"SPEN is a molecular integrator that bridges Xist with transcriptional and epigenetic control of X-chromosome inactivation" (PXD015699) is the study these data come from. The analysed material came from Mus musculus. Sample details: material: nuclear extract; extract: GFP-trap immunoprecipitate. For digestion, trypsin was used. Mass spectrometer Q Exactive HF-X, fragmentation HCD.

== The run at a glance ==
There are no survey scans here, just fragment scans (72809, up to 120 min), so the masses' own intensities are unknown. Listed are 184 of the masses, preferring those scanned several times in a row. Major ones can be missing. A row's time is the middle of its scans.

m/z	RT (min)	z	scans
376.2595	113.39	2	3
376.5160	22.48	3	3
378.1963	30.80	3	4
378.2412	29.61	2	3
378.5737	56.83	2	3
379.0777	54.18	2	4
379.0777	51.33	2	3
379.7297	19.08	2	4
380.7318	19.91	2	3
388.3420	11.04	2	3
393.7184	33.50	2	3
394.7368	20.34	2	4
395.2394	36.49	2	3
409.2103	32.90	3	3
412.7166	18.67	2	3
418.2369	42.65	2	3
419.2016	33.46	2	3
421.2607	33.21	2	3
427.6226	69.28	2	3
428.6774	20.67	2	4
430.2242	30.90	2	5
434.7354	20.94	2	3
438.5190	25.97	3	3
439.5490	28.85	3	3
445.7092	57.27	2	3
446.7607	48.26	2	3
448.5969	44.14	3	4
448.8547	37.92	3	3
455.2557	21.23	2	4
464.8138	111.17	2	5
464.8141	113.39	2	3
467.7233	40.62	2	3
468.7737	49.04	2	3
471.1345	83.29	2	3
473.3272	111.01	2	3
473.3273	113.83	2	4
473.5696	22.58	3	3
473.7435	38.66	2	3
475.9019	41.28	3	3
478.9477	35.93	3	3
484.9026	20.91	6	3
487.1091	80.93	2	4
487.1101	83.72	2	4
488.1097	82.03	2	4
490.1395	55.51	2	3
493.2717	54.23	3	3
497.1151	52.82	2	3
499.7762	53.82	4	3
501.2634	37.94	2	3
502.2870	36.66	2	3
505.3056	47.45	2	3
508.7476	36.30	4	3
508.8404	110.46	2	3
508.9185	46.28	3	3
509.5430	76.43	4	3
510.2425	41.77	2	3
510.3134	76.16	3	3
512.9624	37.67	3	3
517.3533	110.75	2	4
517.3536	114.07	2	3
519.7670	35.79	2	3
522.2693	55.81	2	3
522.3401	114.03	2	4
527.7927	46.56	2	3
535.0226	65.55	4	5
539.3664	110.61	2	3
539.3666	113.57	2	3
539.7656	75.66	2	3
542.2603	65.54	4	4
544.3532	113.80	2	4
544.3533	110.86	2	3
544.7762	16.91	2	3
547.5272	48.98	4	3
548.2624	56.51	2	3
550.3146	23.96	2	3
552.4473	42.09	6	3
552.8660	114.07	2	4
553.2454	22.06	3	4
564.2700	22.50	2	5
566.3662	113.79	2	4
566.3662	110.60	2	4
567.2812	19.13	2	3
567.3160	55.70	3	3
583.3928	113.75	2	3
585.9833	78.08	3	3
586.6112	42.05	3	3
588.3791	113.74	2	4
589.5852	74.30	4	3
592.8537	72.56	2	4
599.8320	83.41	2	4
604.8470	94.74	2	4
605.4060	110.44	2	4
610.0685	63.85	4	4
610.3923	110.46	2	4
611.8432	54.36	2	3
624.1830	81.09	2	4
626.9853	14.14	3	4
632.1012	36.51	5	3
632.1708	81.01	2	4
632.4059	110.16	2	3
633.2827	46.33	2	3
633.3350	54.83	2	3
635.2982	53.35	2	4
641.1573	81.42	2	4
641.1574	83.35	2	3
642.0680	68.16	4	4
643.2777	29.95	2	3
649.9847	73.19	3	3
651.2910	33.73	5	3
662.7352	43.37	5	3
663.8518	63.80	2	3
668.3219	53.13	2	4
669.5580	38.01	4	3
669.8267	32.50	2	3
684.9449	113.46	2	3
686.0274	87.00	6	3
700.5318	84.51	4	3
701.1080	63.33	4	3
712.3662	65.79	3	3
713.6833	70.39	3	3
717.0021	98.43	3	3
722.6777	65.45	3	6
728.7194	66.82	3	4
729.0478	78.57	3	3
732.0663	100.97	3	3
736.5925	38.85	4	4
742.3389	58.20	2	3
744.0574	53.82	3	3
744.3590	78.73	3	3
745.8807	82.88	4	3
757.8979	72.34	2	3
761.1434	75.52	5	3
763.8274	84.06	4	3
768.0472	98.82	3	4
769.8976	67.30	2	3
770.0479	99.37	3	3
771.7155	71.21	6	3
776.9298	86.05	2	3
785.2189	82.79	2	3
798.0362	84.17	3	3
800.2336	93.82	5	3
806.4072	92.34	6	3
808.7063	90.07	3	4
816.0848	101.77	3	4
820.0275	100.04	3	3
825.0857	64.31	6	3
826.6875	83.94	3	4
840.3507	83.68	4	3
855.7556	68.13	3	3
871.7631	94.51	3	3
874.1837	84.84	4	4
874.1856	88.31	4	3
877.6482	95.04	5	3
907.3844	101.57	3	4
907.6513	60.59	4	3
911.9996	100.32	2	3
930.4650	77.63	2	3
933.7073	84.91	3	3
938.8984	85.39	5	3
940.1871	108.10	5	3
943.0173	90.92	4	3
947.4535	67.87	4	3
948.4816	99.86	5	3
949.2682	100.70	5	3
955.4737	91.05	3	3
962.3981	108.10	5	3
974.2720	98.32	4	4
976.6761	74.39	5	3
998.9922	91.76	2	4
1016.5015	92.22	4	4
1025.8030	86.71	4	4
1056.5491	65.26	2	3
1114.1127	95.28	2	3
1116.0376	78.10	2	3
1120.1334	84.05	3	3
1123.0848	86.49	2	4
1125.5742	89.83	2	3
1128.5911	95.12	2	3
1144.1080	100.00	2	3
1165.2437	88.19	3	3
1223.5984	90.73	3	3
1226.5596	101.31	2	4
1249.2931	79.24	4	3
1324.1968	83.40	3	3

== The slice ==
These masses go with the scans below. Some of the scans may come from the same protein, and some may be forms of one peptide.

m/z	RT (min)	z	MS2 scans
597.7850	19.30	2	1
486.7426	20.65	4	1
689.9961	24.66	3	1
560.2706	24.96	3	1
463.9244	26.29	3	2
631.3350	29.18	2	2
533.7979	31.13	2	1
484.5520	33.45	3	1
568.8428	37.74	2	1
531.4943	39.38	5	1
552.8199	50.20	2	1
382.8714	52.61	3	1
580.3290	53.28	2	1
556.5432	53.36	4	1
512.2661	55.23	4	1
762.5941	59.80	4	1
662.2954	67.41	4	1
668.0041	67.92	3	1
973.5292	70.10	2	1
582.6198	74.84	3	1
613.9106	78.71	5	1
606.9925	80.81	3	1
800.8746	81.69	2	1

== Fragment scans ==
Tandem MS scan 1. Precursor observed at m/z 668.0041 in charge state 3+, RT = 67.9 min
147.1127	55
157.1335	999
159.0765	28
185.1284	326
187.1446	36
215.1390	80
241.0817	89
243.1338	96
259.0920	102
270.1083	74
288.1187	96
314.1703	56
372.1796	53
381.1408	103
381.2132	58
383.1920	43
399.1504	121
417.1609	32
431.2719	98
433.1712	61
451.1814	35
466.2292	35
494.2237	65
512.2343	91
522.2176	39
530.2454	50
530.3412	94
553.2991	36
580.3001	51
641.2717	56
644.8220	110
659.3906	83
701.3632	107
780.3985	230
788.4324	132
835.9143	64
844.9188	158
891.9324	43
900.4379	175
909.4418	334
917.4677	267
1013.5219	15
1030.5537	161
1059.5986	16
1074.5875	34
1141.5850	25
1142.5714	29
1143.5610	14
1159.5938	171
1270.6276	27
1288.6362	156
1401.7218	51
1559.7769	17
Proposed peptide: AIEEGTLEEIEEEVRQK
How sure: 99%
Ions assigned: {"147.1127": "y1+", "157.1335": "a2+", "159.0765": "internal GT", "185.1284": "b2+", "187.1446": "internal TL-CO", "215.1390": "internal TL", "241.0817": "internal EE-H2O", "243.1338": "internal IE", "259.0920": "internal EE", "270.1083": "internal EGT-H2O", "288.1187": "internal EGT", "314.1703": "b3+", "417.1609": "internal EEGT", "431.2719": "y3+", "530.3412": "y4+", "580.3001": "y9++", "644.8220": "y10++", "701.3632": "y11++", "780.3985": "y13++", "788.4324": "y6+", "835.9143": "y14-H2O++", "844.9188": "y14++", "900.4379": "y7-NH3+", "909.4418": "y15++", "917.4677": "y7+", "1013.5219": "y8-NH3+", "1030.5537": "y8+", "1141.5850": "y9-H2O+", "1142.5714": "y9-NH3+", "1159.5938": "y9+", "1270.6276": "y10-H2O+", "1288.6362": "y10+", "1401.7218": "y11+", "1559.7769": "y13+"}

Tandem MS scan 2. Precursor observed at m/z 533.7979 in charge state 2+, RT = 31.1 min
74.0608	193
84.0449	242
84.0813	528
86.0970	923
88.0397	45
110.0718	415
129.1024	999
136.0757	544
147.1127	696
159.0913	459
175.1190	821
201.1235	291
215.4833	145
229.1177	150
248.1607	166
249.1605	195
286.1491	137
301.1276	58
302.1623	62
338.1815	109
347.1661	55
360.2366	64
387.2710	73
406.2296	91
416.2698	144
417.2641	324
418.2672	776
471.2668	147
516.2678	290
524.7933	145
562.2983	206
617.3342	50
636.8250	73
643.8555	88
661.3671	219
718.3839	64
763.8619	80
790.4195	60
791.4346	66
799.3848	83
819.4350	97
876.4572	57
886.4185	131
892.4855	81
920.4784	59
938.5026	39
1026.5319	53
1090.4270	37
Proposed peptide: YLRLDGTTK
How sure: 95%
Ions assigned: {"74.0608": "imm. T", "84.0813": "imm. K-NH3", "86.0970": "imm. L/I", "88.0397": "imm. D", "129.1024": "y1-H2O+", "136.0757": "imm. Y", "147.1127": "y1+", "248.1607": "y2+", "249.1605": "a2+", "406.2296": "y4+", "524.7933": "precursor-H2O++", "661.3671": "b5+", "718.3839": "b6+", "819.4350": "b7+", "892.4855": "a8+", "920.4784": "b8+"}

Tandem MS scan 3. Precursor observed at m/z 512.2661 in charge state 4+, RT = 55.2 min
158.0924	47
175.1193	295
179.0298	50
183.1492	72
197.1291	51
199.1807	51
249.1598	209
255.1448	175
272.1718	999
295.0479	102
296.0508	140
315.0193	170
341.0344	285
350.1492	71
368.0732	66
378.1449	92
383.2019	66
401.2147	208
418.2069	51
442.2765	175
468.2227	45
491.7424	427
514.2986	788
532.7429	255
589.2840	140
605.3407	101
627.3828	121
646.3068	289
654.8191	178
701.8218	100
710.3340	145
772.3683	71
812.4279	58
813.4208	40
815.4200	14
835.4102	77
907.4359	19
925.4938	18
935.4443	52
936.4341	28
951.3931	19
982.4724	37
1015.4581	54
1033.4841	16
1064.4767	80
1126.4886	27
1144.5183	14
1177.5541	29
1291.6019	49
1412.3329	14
Proposed peptide: LYSDRHYELNQLLEPR
How sure: 99%
Ions assigned: {"158.0924": "y1-NH3+", "175.1193": "y1+", "249.1598": "a2+", "255.1448": "y2-NH3+", "272.1718": "y2+", "383.2019": "y3-H2O+", "401.2147": "y3+", "468.2227": "b7++", "514.2986": "y4+", "532.7429": "b8++", "589.2840": "b9++", "627.3828": "y5+", "646.3068": "b10++", "701.8218": "b11-NH3++", "710.3340": "b11++", "772.3683": "b6+", "907.4359": "a7+", "935.4443": "b7+", "1064.4767": "b8+", "1177.5541": "b9+", "1291.6019": "b10+"}

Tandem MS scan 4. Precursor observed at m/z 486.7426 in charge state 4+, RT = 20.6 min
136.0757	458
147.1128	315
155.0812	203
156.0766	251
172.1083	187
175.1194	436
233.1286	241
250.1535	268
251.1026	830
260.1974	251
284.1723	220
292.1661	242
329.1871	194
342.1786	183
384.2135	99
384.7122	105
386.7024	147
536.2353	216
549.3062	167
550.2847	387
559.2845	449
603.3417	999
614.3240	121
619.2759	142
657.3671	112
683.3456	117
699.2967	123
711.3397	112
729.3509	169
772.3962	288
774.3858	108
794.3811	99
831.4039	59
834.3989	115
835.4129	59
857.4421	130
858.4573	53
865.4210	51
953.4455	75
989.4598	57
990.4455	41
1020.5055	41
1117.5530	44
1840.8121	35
Proposed peptide: DYKEYKPYKDDSKHK
How sure: 99%
Ions assigned: {"136.0757": "imm. Y", "147.1128": "y1+", "250.1535": "y4++", "251.1026": "a2+", "284.1723": "y2+", "292.1661": "internal YK", "536.2353": "b4+", "550.2847": "y9-H2O++", "559.2845": "y9++", "614.3240": "y5+", "699.2967": "b5+", "711.3397": "y6-H2O+", "729.3509": "y6+", "857.4421": "y7+", "1020.5055": "y8+", "1117.5530": "y9+"}

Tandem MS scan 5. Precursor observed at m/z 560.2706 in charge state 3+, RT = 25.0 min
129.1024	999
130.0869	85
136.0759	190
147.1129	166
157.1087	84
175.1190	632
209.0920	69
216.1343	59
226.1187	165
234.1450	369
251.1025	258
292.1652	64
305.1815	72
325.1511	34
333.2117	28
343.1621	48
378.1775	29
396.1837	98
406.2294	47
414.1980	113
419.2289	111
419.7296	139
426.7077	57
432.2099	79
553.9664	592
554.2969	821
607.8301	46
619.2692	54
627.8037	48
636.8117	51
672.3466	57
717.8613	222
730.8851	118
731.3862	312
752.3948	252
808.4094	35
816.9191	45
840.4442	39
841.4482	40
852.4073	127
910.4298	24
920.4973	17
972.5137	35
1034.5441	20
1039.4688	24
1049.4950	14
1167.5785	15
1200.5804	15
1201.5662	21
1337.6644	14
Compared with scan 4, this peptide measures about 265.15 Da lighter. The peaks in common include scan 4's y1+. Moved by the same mass, divided by the ion's charge: that scan's y9+ to 852.4073 (y7+ here), y9++ to 426.7077 (y7++ here).
Proposed peptide: DYKEYKPYKDDSK
How sure: 90%
Ions assigned: {"129.1024": "y1-H2O+", "130.0869": "y1-NH3+", "136.0759": "imm. Y", "147.1129": "y1+", "216.1343": "y2-H2O+", "234.1450": "y2+", "251.1025": "a2+", "378.1775": "y6++", "414.1980": "b6++", "426.7077": "y7++", "619.2692": "internal PYKDD", "627.8037": "y10-H2O++", "636.8117": "y10++", "852.4073": "y7+"}

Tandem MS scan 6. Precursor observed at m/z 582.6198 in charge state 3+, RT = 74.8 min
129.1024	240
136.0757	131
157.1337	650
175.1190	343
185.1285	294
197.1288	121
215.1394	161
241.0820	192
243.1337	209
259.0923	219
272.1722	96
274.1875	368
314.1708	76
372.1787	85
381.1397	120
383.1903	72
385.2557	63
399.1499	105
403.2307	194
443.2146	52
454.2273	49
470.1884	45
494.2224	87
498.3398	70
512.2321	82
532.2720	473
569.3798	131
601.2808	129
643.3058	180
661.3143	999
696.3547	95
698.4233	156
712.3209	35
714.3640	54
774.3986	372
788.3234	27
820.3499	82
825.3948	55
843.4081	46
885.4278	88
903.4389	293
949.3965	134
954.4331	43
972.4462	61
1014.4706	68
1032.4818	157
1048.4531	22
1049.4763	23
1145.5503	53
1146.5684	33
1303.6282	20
Against scan 1, the neutral mass is about 256.15 Da lighter. Recurring here: scan 1's b2+ and b3+. Shifted by that mass: that scan's y3+ to 175.1190 (y1+ here), y4+ to 274.1875 (y2+ here), y6+ to 532.2720 (y4+ here), y7+ to 661.3143 (y5+ here), y8+ to 774.3986 (y6+ here).
Proposed peptide: AIEEGTLEEIEEEVR
How sure: 99%
Ions assigned: {"157.1337": "a2+", "175.1190": "y1+", "185.1285": "b2+", "197.1288": "internal TL-H2O", "215.1394": "internal TL", "241.0820": "internal EE-H2O", "243.1337": "internal IE", "259.0923": "internal EE", "274.1875": "y2+", "314.1708": "b3+", "372.1787": "internal IEE", "403.2307": "y3+", "443.2146": "b4+", "532.2720": "y4+", "601.2808": "b6+", "643.3058": "y5-H2O+", "661.3143": "y5+", "696.3547": "b7-H2O+", "714.3640": "b7+", "774.3986": "y6+", "825.3948": "b8-H2O+", "843.4081": "b8+", "885.4278": "y7-H2O+", "903.4389": "y7+", "954.4331": "b9-H2O+", "972.4462": "b9+", "1014.4706": "y8-H2O+", "1032.4818": "y8+", "1303.6282": "y11+"}

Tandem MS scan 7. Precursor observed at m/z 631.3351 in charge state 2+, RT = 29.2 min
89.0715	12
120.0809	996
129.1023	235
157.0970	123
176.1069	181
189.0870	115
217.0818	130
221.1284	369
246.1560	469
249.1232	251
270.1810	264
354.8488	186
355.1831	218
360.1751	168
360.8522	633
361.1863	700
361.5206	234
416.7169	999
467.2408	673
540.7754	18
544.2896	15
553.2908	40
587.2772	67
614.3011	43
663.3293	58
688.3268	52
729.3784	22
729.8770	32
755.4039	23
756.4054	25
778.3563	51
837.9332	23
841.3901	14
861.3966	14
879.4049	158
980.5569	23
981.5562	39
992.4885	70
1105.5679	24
Proposed peptide: GVLLTDGSEKDK
How sure: 90%
Ions assigned: {"129.1023": "a2+", "157.0970": "b2+", "270.1810": "b3+", "544.2896": "y10-H2O++", "553.2908": "y10++", "663.3293": "y6+", "778.3563": "y7+", "861.3966": "y8-H2O+", "879.4049": "y8+", "992.4885": "y9+", "1105.5679": "y10+"}

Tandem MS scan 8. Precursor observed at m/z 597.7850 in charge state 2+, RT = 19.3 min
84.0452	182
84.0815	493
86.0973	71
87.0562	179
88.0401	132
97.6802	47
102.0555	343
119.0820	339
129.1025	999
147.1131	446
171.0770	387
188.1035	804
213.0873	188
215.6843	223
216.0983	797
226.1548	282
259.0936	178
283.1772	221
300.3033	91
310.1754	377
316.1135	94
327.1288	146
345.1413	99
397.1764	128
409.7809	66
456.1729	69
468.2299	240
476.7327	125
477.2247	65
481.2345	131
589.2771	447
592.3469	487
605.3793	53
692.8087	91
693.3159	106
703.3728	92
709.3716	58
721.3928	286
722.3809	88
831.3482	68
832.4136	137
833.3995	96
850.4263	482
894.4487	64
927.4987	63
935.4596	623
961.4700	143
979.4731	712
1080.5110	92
Proposed peptide: NTEEEGPKYK
How sure: 99%
Ions assigned: {"84.0452": "imm. E-H2O", "84.0815": "imm. K-NH3", "87.0562": "a1+", "102.0555": "imm. E", "129.1025": "y1-H2O+", "147.1131": "y1+", "188.1035": "a2+", "216.0983": "b2+", "226.1548": "internal PK", "259.0936": "internal EE", "283.1772": "internal GPK", "310.1754": "y2+", "316.1135": "internal EEG", "327.1288": "b3-H2O+", "345.1413": "b3+", "456.1729": "b4-H2O+", "481.2345": "y8-H2O++", "589.2771": "precursor-NH3++", "592.3469": "y5+", "703.3728": "y6-H2O+", "721.3928": "y6+", "832.4136": "y7-H2O+", "833.3995": "y7-NH3+", "850.4263": "y7+", "961.4700": "y8-H2O+", "979.4731": "y8+", "1080.5110": "y9+"}

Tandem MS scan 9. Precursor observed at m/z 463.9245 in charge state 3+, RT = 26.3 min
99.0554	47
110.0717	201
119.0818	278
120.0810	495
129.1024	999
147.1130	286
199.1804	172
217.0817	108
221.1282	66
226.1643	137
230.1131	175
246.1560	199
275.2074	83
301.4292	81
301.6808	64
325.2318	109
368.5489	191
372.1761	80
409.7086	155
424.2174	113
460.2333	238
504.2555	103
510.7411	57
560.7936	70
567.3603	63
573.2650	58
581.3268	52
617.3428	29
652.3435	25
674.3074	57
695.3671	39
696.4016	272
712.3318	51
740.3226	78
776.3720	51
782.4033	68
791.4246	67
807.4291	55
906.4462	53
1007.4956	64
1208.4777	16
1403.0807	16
Compared with scan 7, the neutral mass is about 128.10 Da heavier. Shifted by that mass, divided by the ion's charge: that scan's y6+ to 791.4246 (y7+ here), y7+ to 906.4462 (y8+ here), y8+ to 1007.4956 (y9+ here), y10++ to 617.3428 (y11++ here).
Proposed peptide: GVLLTDGSEKDKK
How sure: 99%
Ions assigned: {"129.1024": "a2+", "147.1130": "y1+", "275.2074": "y2+", "504.2555": "y9++", "560.7936": "y10++", "581.3268": "b6-H2O+", "617.3428": "y11++", "791.4246": "y7+", "906.4462": "y8+", "1007.4956": "y9+"}

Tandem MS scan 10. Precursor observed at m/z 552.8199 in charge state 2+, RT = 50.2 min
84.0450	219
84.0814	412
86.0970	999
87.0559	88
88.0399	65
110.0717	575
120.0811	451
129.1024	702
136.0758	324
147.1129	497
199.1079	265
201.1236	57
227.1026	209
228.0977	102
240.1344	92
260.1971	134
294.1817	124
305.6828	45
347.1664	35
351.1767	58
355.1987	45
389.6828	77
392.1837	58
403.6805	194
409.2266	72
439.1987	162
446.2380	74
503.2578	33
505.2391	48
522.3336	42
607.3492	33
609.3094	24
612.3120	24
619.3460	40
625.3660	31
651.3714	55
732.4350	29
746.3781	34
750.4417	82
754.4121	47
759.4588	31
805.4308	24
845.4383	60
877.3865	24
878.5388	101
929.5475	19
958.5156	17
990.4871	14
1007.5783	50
Proposed peptide: PEKVEYVIK
How sure: 99%
Ions assigned: {"84.0450": "imm. E-H2O", "84.0814": "imm. K-NH3", "86.0970": "imm. L/I", "129.1024": "y1-H2O+", "136.0758": "imm. Y", "147.1129": "y1+", "199.1079": "a2+", "227.1026": "b2+", "260.1971": "y2+", "355.1987": "b3+", "392.1837": "internal VEY", "522.3336": "y4+", "651.3714": "y5+", "732.4350": "y6-H2O+", "746.3781": "b6+", "750.4417": "y6+", "845.4383": "b7+", "878.5388": "y7+", "958.5156": "b8+", "1007.5783": "y8+"}

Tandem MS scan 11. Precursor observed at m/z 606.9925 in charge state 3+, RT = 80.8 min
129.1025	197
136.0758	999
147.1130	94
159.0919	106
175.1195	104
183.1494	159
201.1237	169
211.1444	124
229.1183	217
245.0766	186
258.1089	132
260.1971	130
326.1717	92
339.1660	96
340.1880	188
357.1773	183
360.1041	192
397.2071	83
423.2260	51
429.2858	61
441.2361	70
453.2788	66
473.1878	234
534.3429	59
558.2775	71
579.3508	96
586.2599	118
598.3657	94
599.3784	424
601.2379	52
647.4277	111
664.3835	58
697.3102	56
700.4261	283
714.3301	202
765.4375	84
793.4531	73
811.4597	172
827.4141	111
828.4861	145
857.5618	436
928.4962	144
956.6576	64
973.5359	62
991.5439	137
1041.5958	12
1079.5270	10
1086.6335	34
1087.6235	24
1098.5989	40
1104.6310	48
Proposed peptide: LDEDLQLYQTPLELK picked at isotope +1
How sure: 99%
Ions assigned: {"129.1025": "y1-H2O+", "136.0758": "imm. Y", "147.1130": "y1+", "183.1494": "internal PL-CO", "201.1237": "a2+", "211.1444": "internal PL", "229.1183": "b2+", "245.0766": "internal DE", "260.1971": "y2+", "340.1880": "internal PLE", "357.1773": "internal DLQ", "360.1041": "internal DED", "441.2361": "internal TPLE", "473.1878": "b4+", "599.3784": "y5+", "664.3835": "y11-H2O++", "697.3102": "b6-NH3+", "700.4261": "y6+", "714.3301": "b6+", "811.4597": "y7-NH3+", "827.4141": "b7+", "828.4861": "y7+", "973.5359": "y8-H2O+", "991.5439": "y8+", "1104.6310": "y9+"}

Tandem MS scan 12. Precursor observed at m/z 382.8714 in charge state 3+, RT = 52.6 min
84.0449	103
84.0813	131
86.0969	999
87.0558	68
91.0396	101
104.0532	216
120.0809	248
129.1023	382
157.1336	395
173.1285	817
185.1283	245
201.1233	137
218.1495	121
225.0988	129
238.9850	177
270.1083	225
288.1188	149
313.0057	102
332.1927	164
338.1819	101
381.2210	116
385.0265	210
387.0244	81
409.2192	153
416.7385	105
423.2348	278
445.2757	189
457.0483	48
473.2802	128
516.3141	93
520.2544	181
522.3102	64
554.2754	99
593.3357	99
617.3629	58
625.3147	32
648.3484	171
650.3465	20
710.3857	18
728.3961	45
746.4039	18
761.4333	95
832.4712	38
Proposed peptide: DTALETALNAK
How sure: 99%
Ions assigned: {"84.0449": "imm. E-H2O", "84.0813": "imm. K-NH3", "86.0969": "imm. L/I", "87.0558": "imm. N", "129.1023": "y1-H2O+", "201.1233": "y2-NH3+", "218.1495": "y2+", "270.1083": "b3-H2O+", "288.1188": "b3+", "332.1927": "y3+", "445.2757": "y4+", "516.3141": "y5+", "617.3629": "y6+", "728.3961": "y7-H2O+", "746.4039": "y7+"}

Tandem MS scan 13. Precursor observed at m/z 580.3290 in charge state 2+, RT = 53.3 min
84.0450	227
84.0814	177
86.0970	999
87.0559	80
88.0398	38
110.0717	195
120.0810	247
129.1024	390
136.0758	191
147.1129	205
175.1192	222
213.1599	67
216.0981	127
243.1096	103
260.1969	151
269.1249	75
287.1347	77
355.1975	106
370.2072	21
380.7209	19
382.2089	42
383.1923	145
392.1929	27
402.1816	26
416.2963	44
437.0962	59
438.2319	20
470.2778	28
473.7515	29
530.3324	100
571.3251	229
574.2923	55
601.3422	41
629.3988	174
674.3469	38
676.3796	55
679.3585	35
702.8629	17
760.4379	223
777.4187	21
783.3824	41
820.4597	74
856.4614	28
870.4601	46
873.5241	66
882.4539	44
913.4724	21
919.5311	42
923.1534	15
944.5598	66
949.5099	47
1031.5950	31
Proposed peptide: QSALMVNGVLK
How sure: 99%
Ions assigned: {"84.0450": "imm. Q-NH3", "84.0814": "imm. K-NH3", "86.0970": "imm. L/I", "87.0559": "imm. N", "129.1024": "y1-H2O+", "147.1129": "y1+", "213.1599": "internal VL", "216.0981": "b2+", "260.1969": "y2+", "269.1249": "b3-H2O+", "287.1347": "b3+", "370.2072": "internal VNGV", "380.7209": "y7++", "382.2089": "b4-H2O+", "383.1923": "b4-NH3+", "402.1816": "internal MVNG", "530.3324": "y5+", "571.3251": "precursor-H2O++", "629.3988": "y6+", "760.4379": "y7+", "783.3824": "b8-H2O+", "873.5241": "y8+", "882.4539": "b9-H2O+", "944.5598": "y9+", "1031.5950": "y10+"}

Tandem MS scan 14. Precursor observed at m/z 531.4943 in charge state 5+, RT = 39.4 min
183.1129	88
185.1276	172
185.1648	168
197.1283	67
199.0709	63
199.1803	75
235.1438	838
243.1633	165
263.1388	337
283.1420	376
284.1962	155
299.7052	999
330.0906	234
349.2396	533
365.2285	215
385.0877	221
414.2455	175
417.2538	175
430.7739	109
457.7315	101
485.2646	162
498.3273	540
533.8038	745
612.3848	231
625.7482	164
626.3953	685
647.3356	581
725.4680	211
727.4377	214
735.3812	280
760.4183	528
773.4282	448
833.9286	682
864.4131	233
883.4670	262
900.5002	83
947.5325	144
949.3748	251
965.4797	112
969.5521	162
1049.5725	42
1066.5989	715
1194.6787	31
Proposed peptide: RKEVIVYVDDNQKPPVGEGLNRK
How sure: 90%
Ions assigned: {"414.2455": "b3+", "417.2538": "y3+", "533.8038": "y10++", "626.3953": "b5+", "725.4680": "b6+", "773.4282": "y7+", "833.9286": "y15++", "883.4670": "y16++", "969.5521": "y9+", "1049.5725": "y10-NH3+", "1066.5989": "y10+", "1194.6787": "y11+"}

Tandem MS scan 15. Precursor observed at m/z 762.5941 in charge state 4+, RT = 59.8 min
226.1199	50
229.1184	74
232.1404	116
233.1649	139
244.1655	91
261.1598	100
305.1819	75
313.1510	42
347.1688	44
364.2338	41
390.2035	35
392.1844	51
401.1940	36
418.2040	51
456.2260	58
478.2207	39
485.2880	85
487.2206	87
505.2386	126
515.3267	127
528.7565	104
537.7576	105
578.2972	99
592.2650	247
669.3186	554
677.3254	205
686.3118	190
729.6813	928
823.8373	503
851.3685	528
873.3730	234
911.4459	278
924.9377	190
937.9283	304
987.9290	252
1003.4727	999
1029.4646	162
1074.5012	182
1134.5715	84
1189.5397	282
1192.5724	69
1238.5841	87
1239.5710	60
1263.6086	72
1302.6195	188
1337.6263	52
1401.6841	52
Proposed peptide: GSEKGRADGDWDDQEVLDYFSDKESAK
How sure: 90%
Ions assigned: {"305.1819": "y3+", "392.1844": "internal LDY", "401.1940": "b8++", "456.2260": "y8++", "487.2206": "b10++", "528.7565": "y9-H2O++", "537.7576": "y9++", "823.8373": "b15++", "873.3730": "b16++", "911.4459": "y8+", "1074.5012": "y9+", "1189.5397": "y10+", "1302.6195": "y11+", "1401.6841": "y12+"}

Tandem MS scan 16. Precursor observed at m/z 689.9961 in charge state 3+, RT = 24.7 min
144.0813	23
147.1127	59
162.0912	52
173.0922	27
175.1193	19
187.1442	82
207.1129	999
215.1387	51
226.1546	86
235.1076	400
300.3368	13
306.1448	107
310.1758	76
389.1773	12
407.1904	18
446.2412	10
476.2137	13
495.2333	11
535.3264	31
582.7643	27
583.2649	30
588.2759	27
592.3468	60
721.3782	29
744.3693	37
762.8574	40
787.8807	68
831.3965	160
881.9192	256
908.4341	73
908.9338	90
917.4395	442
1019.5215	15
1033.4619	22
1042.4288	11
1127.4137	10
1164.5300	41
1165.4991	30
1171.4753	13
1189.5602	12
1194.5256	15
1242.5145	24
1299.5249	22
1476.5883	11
Relative to scan 8, the neutral mass is about 873.41 Da heavier. The peaks in common include scan 8's y1+, y2+ and y5+.
Proposed peptide: SFATSSHRNTEEEGPKYK
How sure: 99%
Ions assigned: {"147.1127": "y1+", "173.0922": "internal AT", "207.1129": "a2+", "226.1546": "internal PK", "235.1076": "b2+", "306.1448": "b3+", "310.1758": "y2+", "389.1773": "b4-H2O+", "407.1904": "b4+", "446.2412": "internal GPKY", "476.2137": "b5-H2O+", "535.3264": "y4+", "592.3468": "y5+", "744.3693": "y12++", "787.8807": "y13++", "831.3965": "y14++", "881.9192": "y15++", "908.4341": "y16-H2O++", "908.9338": "y16-NH3++", "917.4395": "y16++"}

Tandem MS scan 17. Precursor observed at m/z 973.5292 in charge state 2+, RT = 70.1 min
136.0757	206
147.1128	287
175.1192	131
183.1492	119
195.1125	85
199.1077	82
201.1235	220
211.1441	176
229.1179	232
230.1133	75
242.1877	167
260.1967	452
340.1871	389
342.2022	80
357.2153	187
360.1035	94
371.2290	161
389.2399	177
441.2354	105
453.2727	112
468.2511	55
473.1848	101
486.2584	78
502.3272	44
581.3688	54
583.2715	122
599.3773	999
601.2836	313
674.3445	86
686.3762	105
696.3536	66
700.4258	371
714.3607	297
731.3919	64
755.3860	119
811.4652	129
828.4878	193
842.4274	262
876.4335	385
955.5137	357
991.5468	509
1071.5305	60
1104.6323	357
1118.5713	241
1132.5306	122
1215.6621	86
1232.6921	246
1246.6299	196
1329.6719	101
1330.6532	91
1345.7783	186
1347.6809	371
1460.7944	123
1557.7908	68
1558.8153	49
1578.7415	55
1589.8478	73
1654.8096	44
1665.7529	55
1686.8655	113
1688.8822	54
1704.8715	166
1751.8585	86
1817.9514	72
Proposed peptide: KLDEDLQLYQTPLELK
How sure: 99%
Ions assigned: {"136.0757": "imm. Y", "147.1128": "y1+", "183.1492": "internal PL-CO", "199.1077": "internal TP", "211.1441": "internal PL", "230.1133": "internal QT", "242.1877": "b2+", "260.1967": "y2+", "340.1871": "b3-NH3+", "357.2153": "b3+", "360.1035": "internal DED", "371.2290": "y3-H2O+", "389.2399": "y3+", "441.2354": "internal TPLE", "453.2727": "internal PLEL", "468.2511": "b4-H2O+", "486.2584": "b4+", "502.3272": "y4+", "581.3688": "y5-H2O+", "583.2715": "b5-H2O+", "599.3773": "y5+", "601.2836": "b5+", "674.3445": "b11++", "686.3762": "a6+", "696.3536": "b6-H2O+", "700.4258": "y6+", "714.3607": "b6+", "811.4652": "y7-NH3+", "828.4878": "y7+", "842.4274": "b7+", "955.5137": "b8+", "991.5468": "y8+", "1104.6323": "y9+", "1118.5713": "b9+", "1215.6621": "y10-NH3+", "1232.6921": "y10+", "1246.6299": "b10+", "1329.6719": "b11-H2O+", "1330.6532": "b11-NH3+", "1345.7783": "y11+", "1347.6809": "b11+", "1460.7944": "y12+", "1589.8478": "y13+", "1686.8655": "b14+", "1704.8715": "y14+", "1817.9514": "y15+"}
Another precursor seems to contribute: DLLSTQPSETLASSDSFASTQPTHSWK, 3+, precursor 974.47. Ions: b2+ 229.1179, b3+ 342.2022, y6+ 755.3860, y9+ 1071.5305, y15+ 1665.7529

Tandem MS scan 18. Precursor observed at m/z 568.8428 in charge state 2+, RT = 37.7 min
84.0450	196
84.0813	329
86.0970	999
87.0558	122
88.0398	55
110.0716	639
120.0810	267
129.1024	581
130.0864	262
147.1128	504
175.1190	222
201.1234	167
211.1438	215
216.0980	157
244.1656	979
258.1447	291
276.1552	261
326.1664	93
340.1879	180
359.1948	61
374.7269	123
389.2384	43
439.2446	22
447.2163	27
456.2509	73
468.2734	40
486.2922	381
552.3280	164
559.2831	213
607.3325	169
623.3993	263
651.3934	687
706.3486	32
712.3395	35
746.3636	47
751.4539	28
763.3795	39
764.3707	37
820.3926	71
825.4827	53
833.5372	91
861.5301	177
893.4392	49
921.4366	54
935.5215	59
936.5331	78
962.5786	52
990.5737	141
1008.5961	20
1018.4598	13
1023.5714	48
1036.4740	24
Proposed peptide: RQPGLVPLEK
How sure: 99%
Ions assigned: {"84.0450": "imm. E-H2O", "84.0813": "imm. K-NH3", "86.0970": "imm. L/I", "129.1024": "y1-H2O+", "130.0864": "y1-NH3+", "147.1128": "y1+", "211.1438": "internal PL", "258.1447": "y2-H2O+", "276.1552": "y2+", "340.1879": "internal PLE", "374.7269": "b7++", "389.2384": "y3+", "439.2446": "b4+", "486.2922": "y4+", "552.3280": "b5+", "623.3993": "a6+", "651.3934": "b6+", "833.5372": "a8+", "861.5301": "b8+", "962.5786": "a9+", "990.5737": "b9+"}

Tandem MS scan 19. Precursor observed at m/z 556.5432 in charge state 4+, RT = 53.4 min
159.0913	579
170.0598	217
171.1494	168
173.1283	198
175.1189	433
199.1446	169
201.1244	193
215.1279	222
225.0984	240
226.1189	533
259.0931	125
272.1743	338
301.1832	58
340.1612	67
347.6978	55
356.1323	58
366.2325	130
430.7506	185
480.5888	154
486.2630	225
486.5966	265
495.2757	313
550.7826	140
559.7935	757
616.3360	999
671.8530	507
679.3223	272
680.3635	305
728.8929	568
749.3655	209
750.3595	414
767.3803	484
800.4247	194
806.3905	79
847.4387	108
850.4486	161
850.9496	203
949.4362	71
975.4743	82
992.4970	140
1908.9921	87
Proposed peptide: WLSHTAAPQIEEEVSLTRR
How sure: 99%
Ions assigned: {"159.0913": "imm. W", "173.1283": "internal LS-CO", "175.1189": "y1+", "201.1244": "internal LS", "225.0984": "internal SH", "226.1189": "internal PQ", "259.0931": "internal EE", "272.1743": "a2+", "366.2325": "y6++", "430.7506": "y7++", "486.2630": "y12+++", "486.5966": "y12+++ iso1", "495.2757": "y8++", "550.7826": "y9-H2O++", "559.7935": "y9++", "616.3360": "y10++", "671.8530": "y11-NH3++", "680.3635": "y11++", "728.8929": "y12++", "749.3655": "b7-H2O+", "767.3803": "b7+", "850.4486": "y15++", "850.9496": "y15++ iso1", "975.4743": "b9-NH3+", "992.4970": "b9+"}

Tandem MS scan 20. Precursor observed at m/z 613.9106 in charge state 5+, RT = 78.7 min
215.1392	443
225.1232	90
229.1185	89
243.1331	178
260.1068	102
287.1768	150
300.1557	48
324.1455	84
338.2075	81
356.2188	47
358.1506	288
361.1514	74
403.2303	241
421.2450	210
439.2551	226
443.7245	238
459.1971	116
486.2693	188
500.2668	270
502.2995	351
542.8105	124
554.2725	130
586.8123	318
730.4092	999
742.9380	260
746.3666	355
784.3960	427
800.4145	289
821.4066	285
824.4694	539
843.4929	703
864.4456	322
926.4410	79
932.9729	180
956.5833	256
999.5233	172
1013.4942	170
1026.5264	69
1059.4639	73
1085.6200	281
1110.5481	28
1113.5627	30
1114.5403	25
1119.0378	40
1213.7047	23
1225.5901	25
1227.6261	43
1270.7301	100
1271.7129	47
Proposed peptide: ELLTMQLADWHQLQADSFIHDERLR
How sure: 90%
Ions assigned: {"215.1392": "a2+", "225.1232": "b2-H2O+", "243.1331": "b2+", "287.1768": "y4++", "300.1557": "internal LAD", "338.2075": "b3-H2O+", "356.2188": "b3+", "361.1514": "internal TMQ", "439.2551": "b4-H2O+", "586.8123": "y9++", "746.3666": "y18+++", "800.4145": "y13++", "864.4456": "y14++", "932.9729": "y15++", "1119.0378": "y18++"}
Another precursor seems to contribute: GHYTIGKEIIDLVLDR, 3+, precursor 614.68. Ions: b3+ 358.1506, y3+ 403.2303, b4+ 459.1971, y4+ 502.2995, y6+ 730.4092, y7+ 843.4929, y8+ 956.5833, b9+ 999.5233, y9+ 1085.6200, y11+ 1270.7301

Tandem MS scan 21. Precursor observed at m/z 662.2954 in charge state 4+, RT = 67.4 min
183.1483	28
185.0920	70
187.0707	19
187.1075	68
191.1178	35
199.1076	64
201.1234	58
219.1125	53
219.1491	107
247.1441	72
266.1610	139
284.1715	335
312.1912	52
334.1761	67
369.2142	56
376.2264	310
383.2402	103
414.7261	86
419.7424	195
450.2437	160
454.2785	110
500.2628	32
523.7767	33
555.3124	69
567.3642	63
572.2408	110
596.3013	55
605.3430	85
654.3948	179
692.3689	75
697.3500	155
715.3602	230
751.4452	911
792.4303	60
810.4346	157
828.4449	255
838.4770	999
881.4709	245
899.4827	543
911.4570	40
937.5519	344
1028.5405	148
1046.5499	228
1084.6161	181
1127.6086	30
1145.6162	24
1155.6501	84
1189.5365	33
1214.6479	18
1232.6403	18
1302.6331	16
Against scan 15, the neutral mass is about 401.19 Da lighter. Recurring here: that scan's y8+, y10+ and y11+.
Proposed peptide: GRADGDWDDQEVLDYFSDKESAK
How sure: 60%
Ions assigned: {"201.1234": "y2-NH3+", "572.2408": "b6+", "911.4570": "y8+", "1189.5365": "y10+", "1302.6331": "y11+"}
Another precursor seems to contribute: TPLSTGGTLAFVSPSLAVHK, 3+, precursor 661.70. Ions: b2+ 199.1076, y2+ 284.1715, b3+ 312.1912, y3+ 383.2402, y4+ 454.2785, y5+ 567.3642, y6+ 654.3948, b8+ 715.3602, y7+ 751.4452, b9+ 828.4449, y8+ 838.4770, b10+ 899.4827, y9+ 937.5519, b11+ 1046.5499, y10+ 1084.6161, b12+ 1145.6162, y11+ 1155.6501

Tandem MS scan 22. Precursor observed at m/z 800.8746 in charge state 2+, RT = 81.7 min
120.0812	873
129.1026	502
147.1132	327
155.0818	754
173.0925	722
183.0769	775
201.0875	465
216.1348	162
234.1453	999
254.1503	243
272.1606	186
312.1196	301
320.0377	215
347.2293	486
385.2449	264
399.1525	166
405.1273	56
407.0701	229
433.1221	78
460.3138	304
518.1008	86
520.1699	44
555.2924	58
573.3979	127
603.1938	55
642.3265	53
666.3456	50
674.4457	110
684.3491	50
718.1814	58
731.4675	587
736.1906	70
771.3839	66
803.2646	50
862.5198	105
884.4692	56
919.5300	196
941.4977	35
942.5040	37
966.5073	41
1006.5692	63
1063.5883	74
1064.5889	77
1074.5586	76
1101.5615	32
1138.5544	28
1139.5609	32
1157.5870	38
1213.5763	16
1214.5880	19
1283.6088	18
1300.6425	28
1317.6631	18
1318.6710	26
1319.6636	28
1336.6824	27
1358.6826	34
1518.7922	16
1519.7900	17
Proposed peptide: unassigned

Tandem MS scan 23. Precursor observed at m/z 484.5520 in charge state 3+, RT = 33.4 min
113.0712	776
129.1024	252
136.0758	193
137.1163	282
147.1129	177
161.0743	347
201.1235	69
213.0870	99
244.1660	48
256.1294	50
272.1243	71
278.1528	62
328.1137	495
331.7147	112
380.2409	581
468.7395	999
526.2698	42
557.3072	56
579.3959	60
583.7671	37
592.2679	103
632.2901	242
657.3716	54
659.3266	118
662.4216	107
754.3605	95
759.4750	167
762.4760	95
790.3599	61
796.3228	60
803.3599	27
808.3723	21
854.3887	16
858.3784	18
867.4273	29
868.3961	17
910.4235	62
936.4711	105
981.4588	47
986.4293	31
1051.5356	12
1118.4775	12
Proposed peptide: GMPDDPRYNQMK
How sure: 90%
Ions assigned: {"129.1024": "y1-H2O+", "136.0758": "imm. Y", "147.1129": "y1+", "161.0743": "a2+", "278.1528": "y2+", "328.1137": "internal PDD", "468.7395": "y7++", "583.7671": "y9++", "632.2901": "y10++", "659.3266": "internal PRYNQ", "936.4711": "y7+"}

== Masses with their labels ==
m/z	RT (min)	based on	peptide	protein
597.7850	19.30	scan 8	NTEEEGPKYK	Bclaf1
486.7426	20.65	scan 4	DYKEYKPYKDDSKHK	Bclaf1
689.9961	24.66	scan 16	SFATSSHRNTEEEGPKYK	Bclaf1
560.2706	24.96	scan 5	DYKEYKPYKDDSK	Bclaf1
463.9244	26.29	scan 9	GVLLTDGSEKDKK	Smarca4
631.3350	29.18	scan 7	GVLLTDGSEKDK	Smarca4
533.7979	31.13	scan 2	YLRLDGTTK	Smarca4 (or a close relative)
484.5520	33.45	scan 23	GMPDDPRYNQMK	Smarca4
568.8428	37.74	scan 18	RQPGLVPLEK	Nup98
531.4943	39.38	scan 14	RKEVIVYVDDNQKPPVGEGLNRK	Nup98
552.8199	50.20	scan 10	PEKVEYVIK	Smarca4 (or a close relative)
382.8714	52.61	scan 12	DTALETALNAK	Smarca4
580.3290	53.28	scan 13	QSALMVNGVLK	Smarca4
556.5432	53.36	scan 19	WLSHTAAPQIEEEVSLTRR	Nup98
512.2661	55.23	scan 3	LYSDRHYELNQLLEPR	Nup98
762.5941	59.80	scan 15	GSEKGRADGDWDDQEVLDYFSDKESAK	Bclaf1
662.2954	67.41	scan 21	GRADGDWDDQEVLDYFSDKESAK (uncertain)	Bclaf1, if the peptide is right
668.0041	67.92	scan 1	AIEEGTLEEIEEEVRQK	Smarca4
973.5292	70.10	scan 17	KLDEDLQLYQTPLELK	Nup98
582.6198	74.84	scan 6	AIEEGTLEEIEEEVR	Smarca4
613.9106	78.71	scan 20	ELLTMQLADWHQLQADSFIHDERLR	Nup98
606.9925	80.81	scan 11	LDEDLQLYQTPLELK picked at isotope +1	Nup98
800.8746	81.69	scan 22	unknown	-

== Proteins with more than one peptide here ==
- Scans 1, 2, 6, 7, 9, 10, 12, 13 and 23: 9 peptides of SWI/SNF-related matrix-associated actin-dependent regulator of chromatin subfamily A member 4 (Smarca4, Q3TKT4). These scans cover residues 83-94, 427-437, 745-755, 989-997, 1015-1027, 1123-1131 and 1358-1374 of its 1613 residues. 2 of the peptides could also come from a close relative.
- Scans 3, 11, 14, 17, 18, 19 and 20: 7 peptides of Nuclear pore complex protein Nup98-Nup96 (Nup98, Q6PFD9). These scans cover residues 796-818, 1112-1121, 1206-1221, 1308-1326, 1372-1396 and 1497-1512 of its 1816 residues.
- Scans 4, 5, 8, 15 and 16: 5 peptides of Bcl-2-associated transcription factor 1 (Bclaf1, Q8K019). These scans cover residues 363-389, 420-437 and 727-741 of its 919 residues. Scan 21 may belong here too.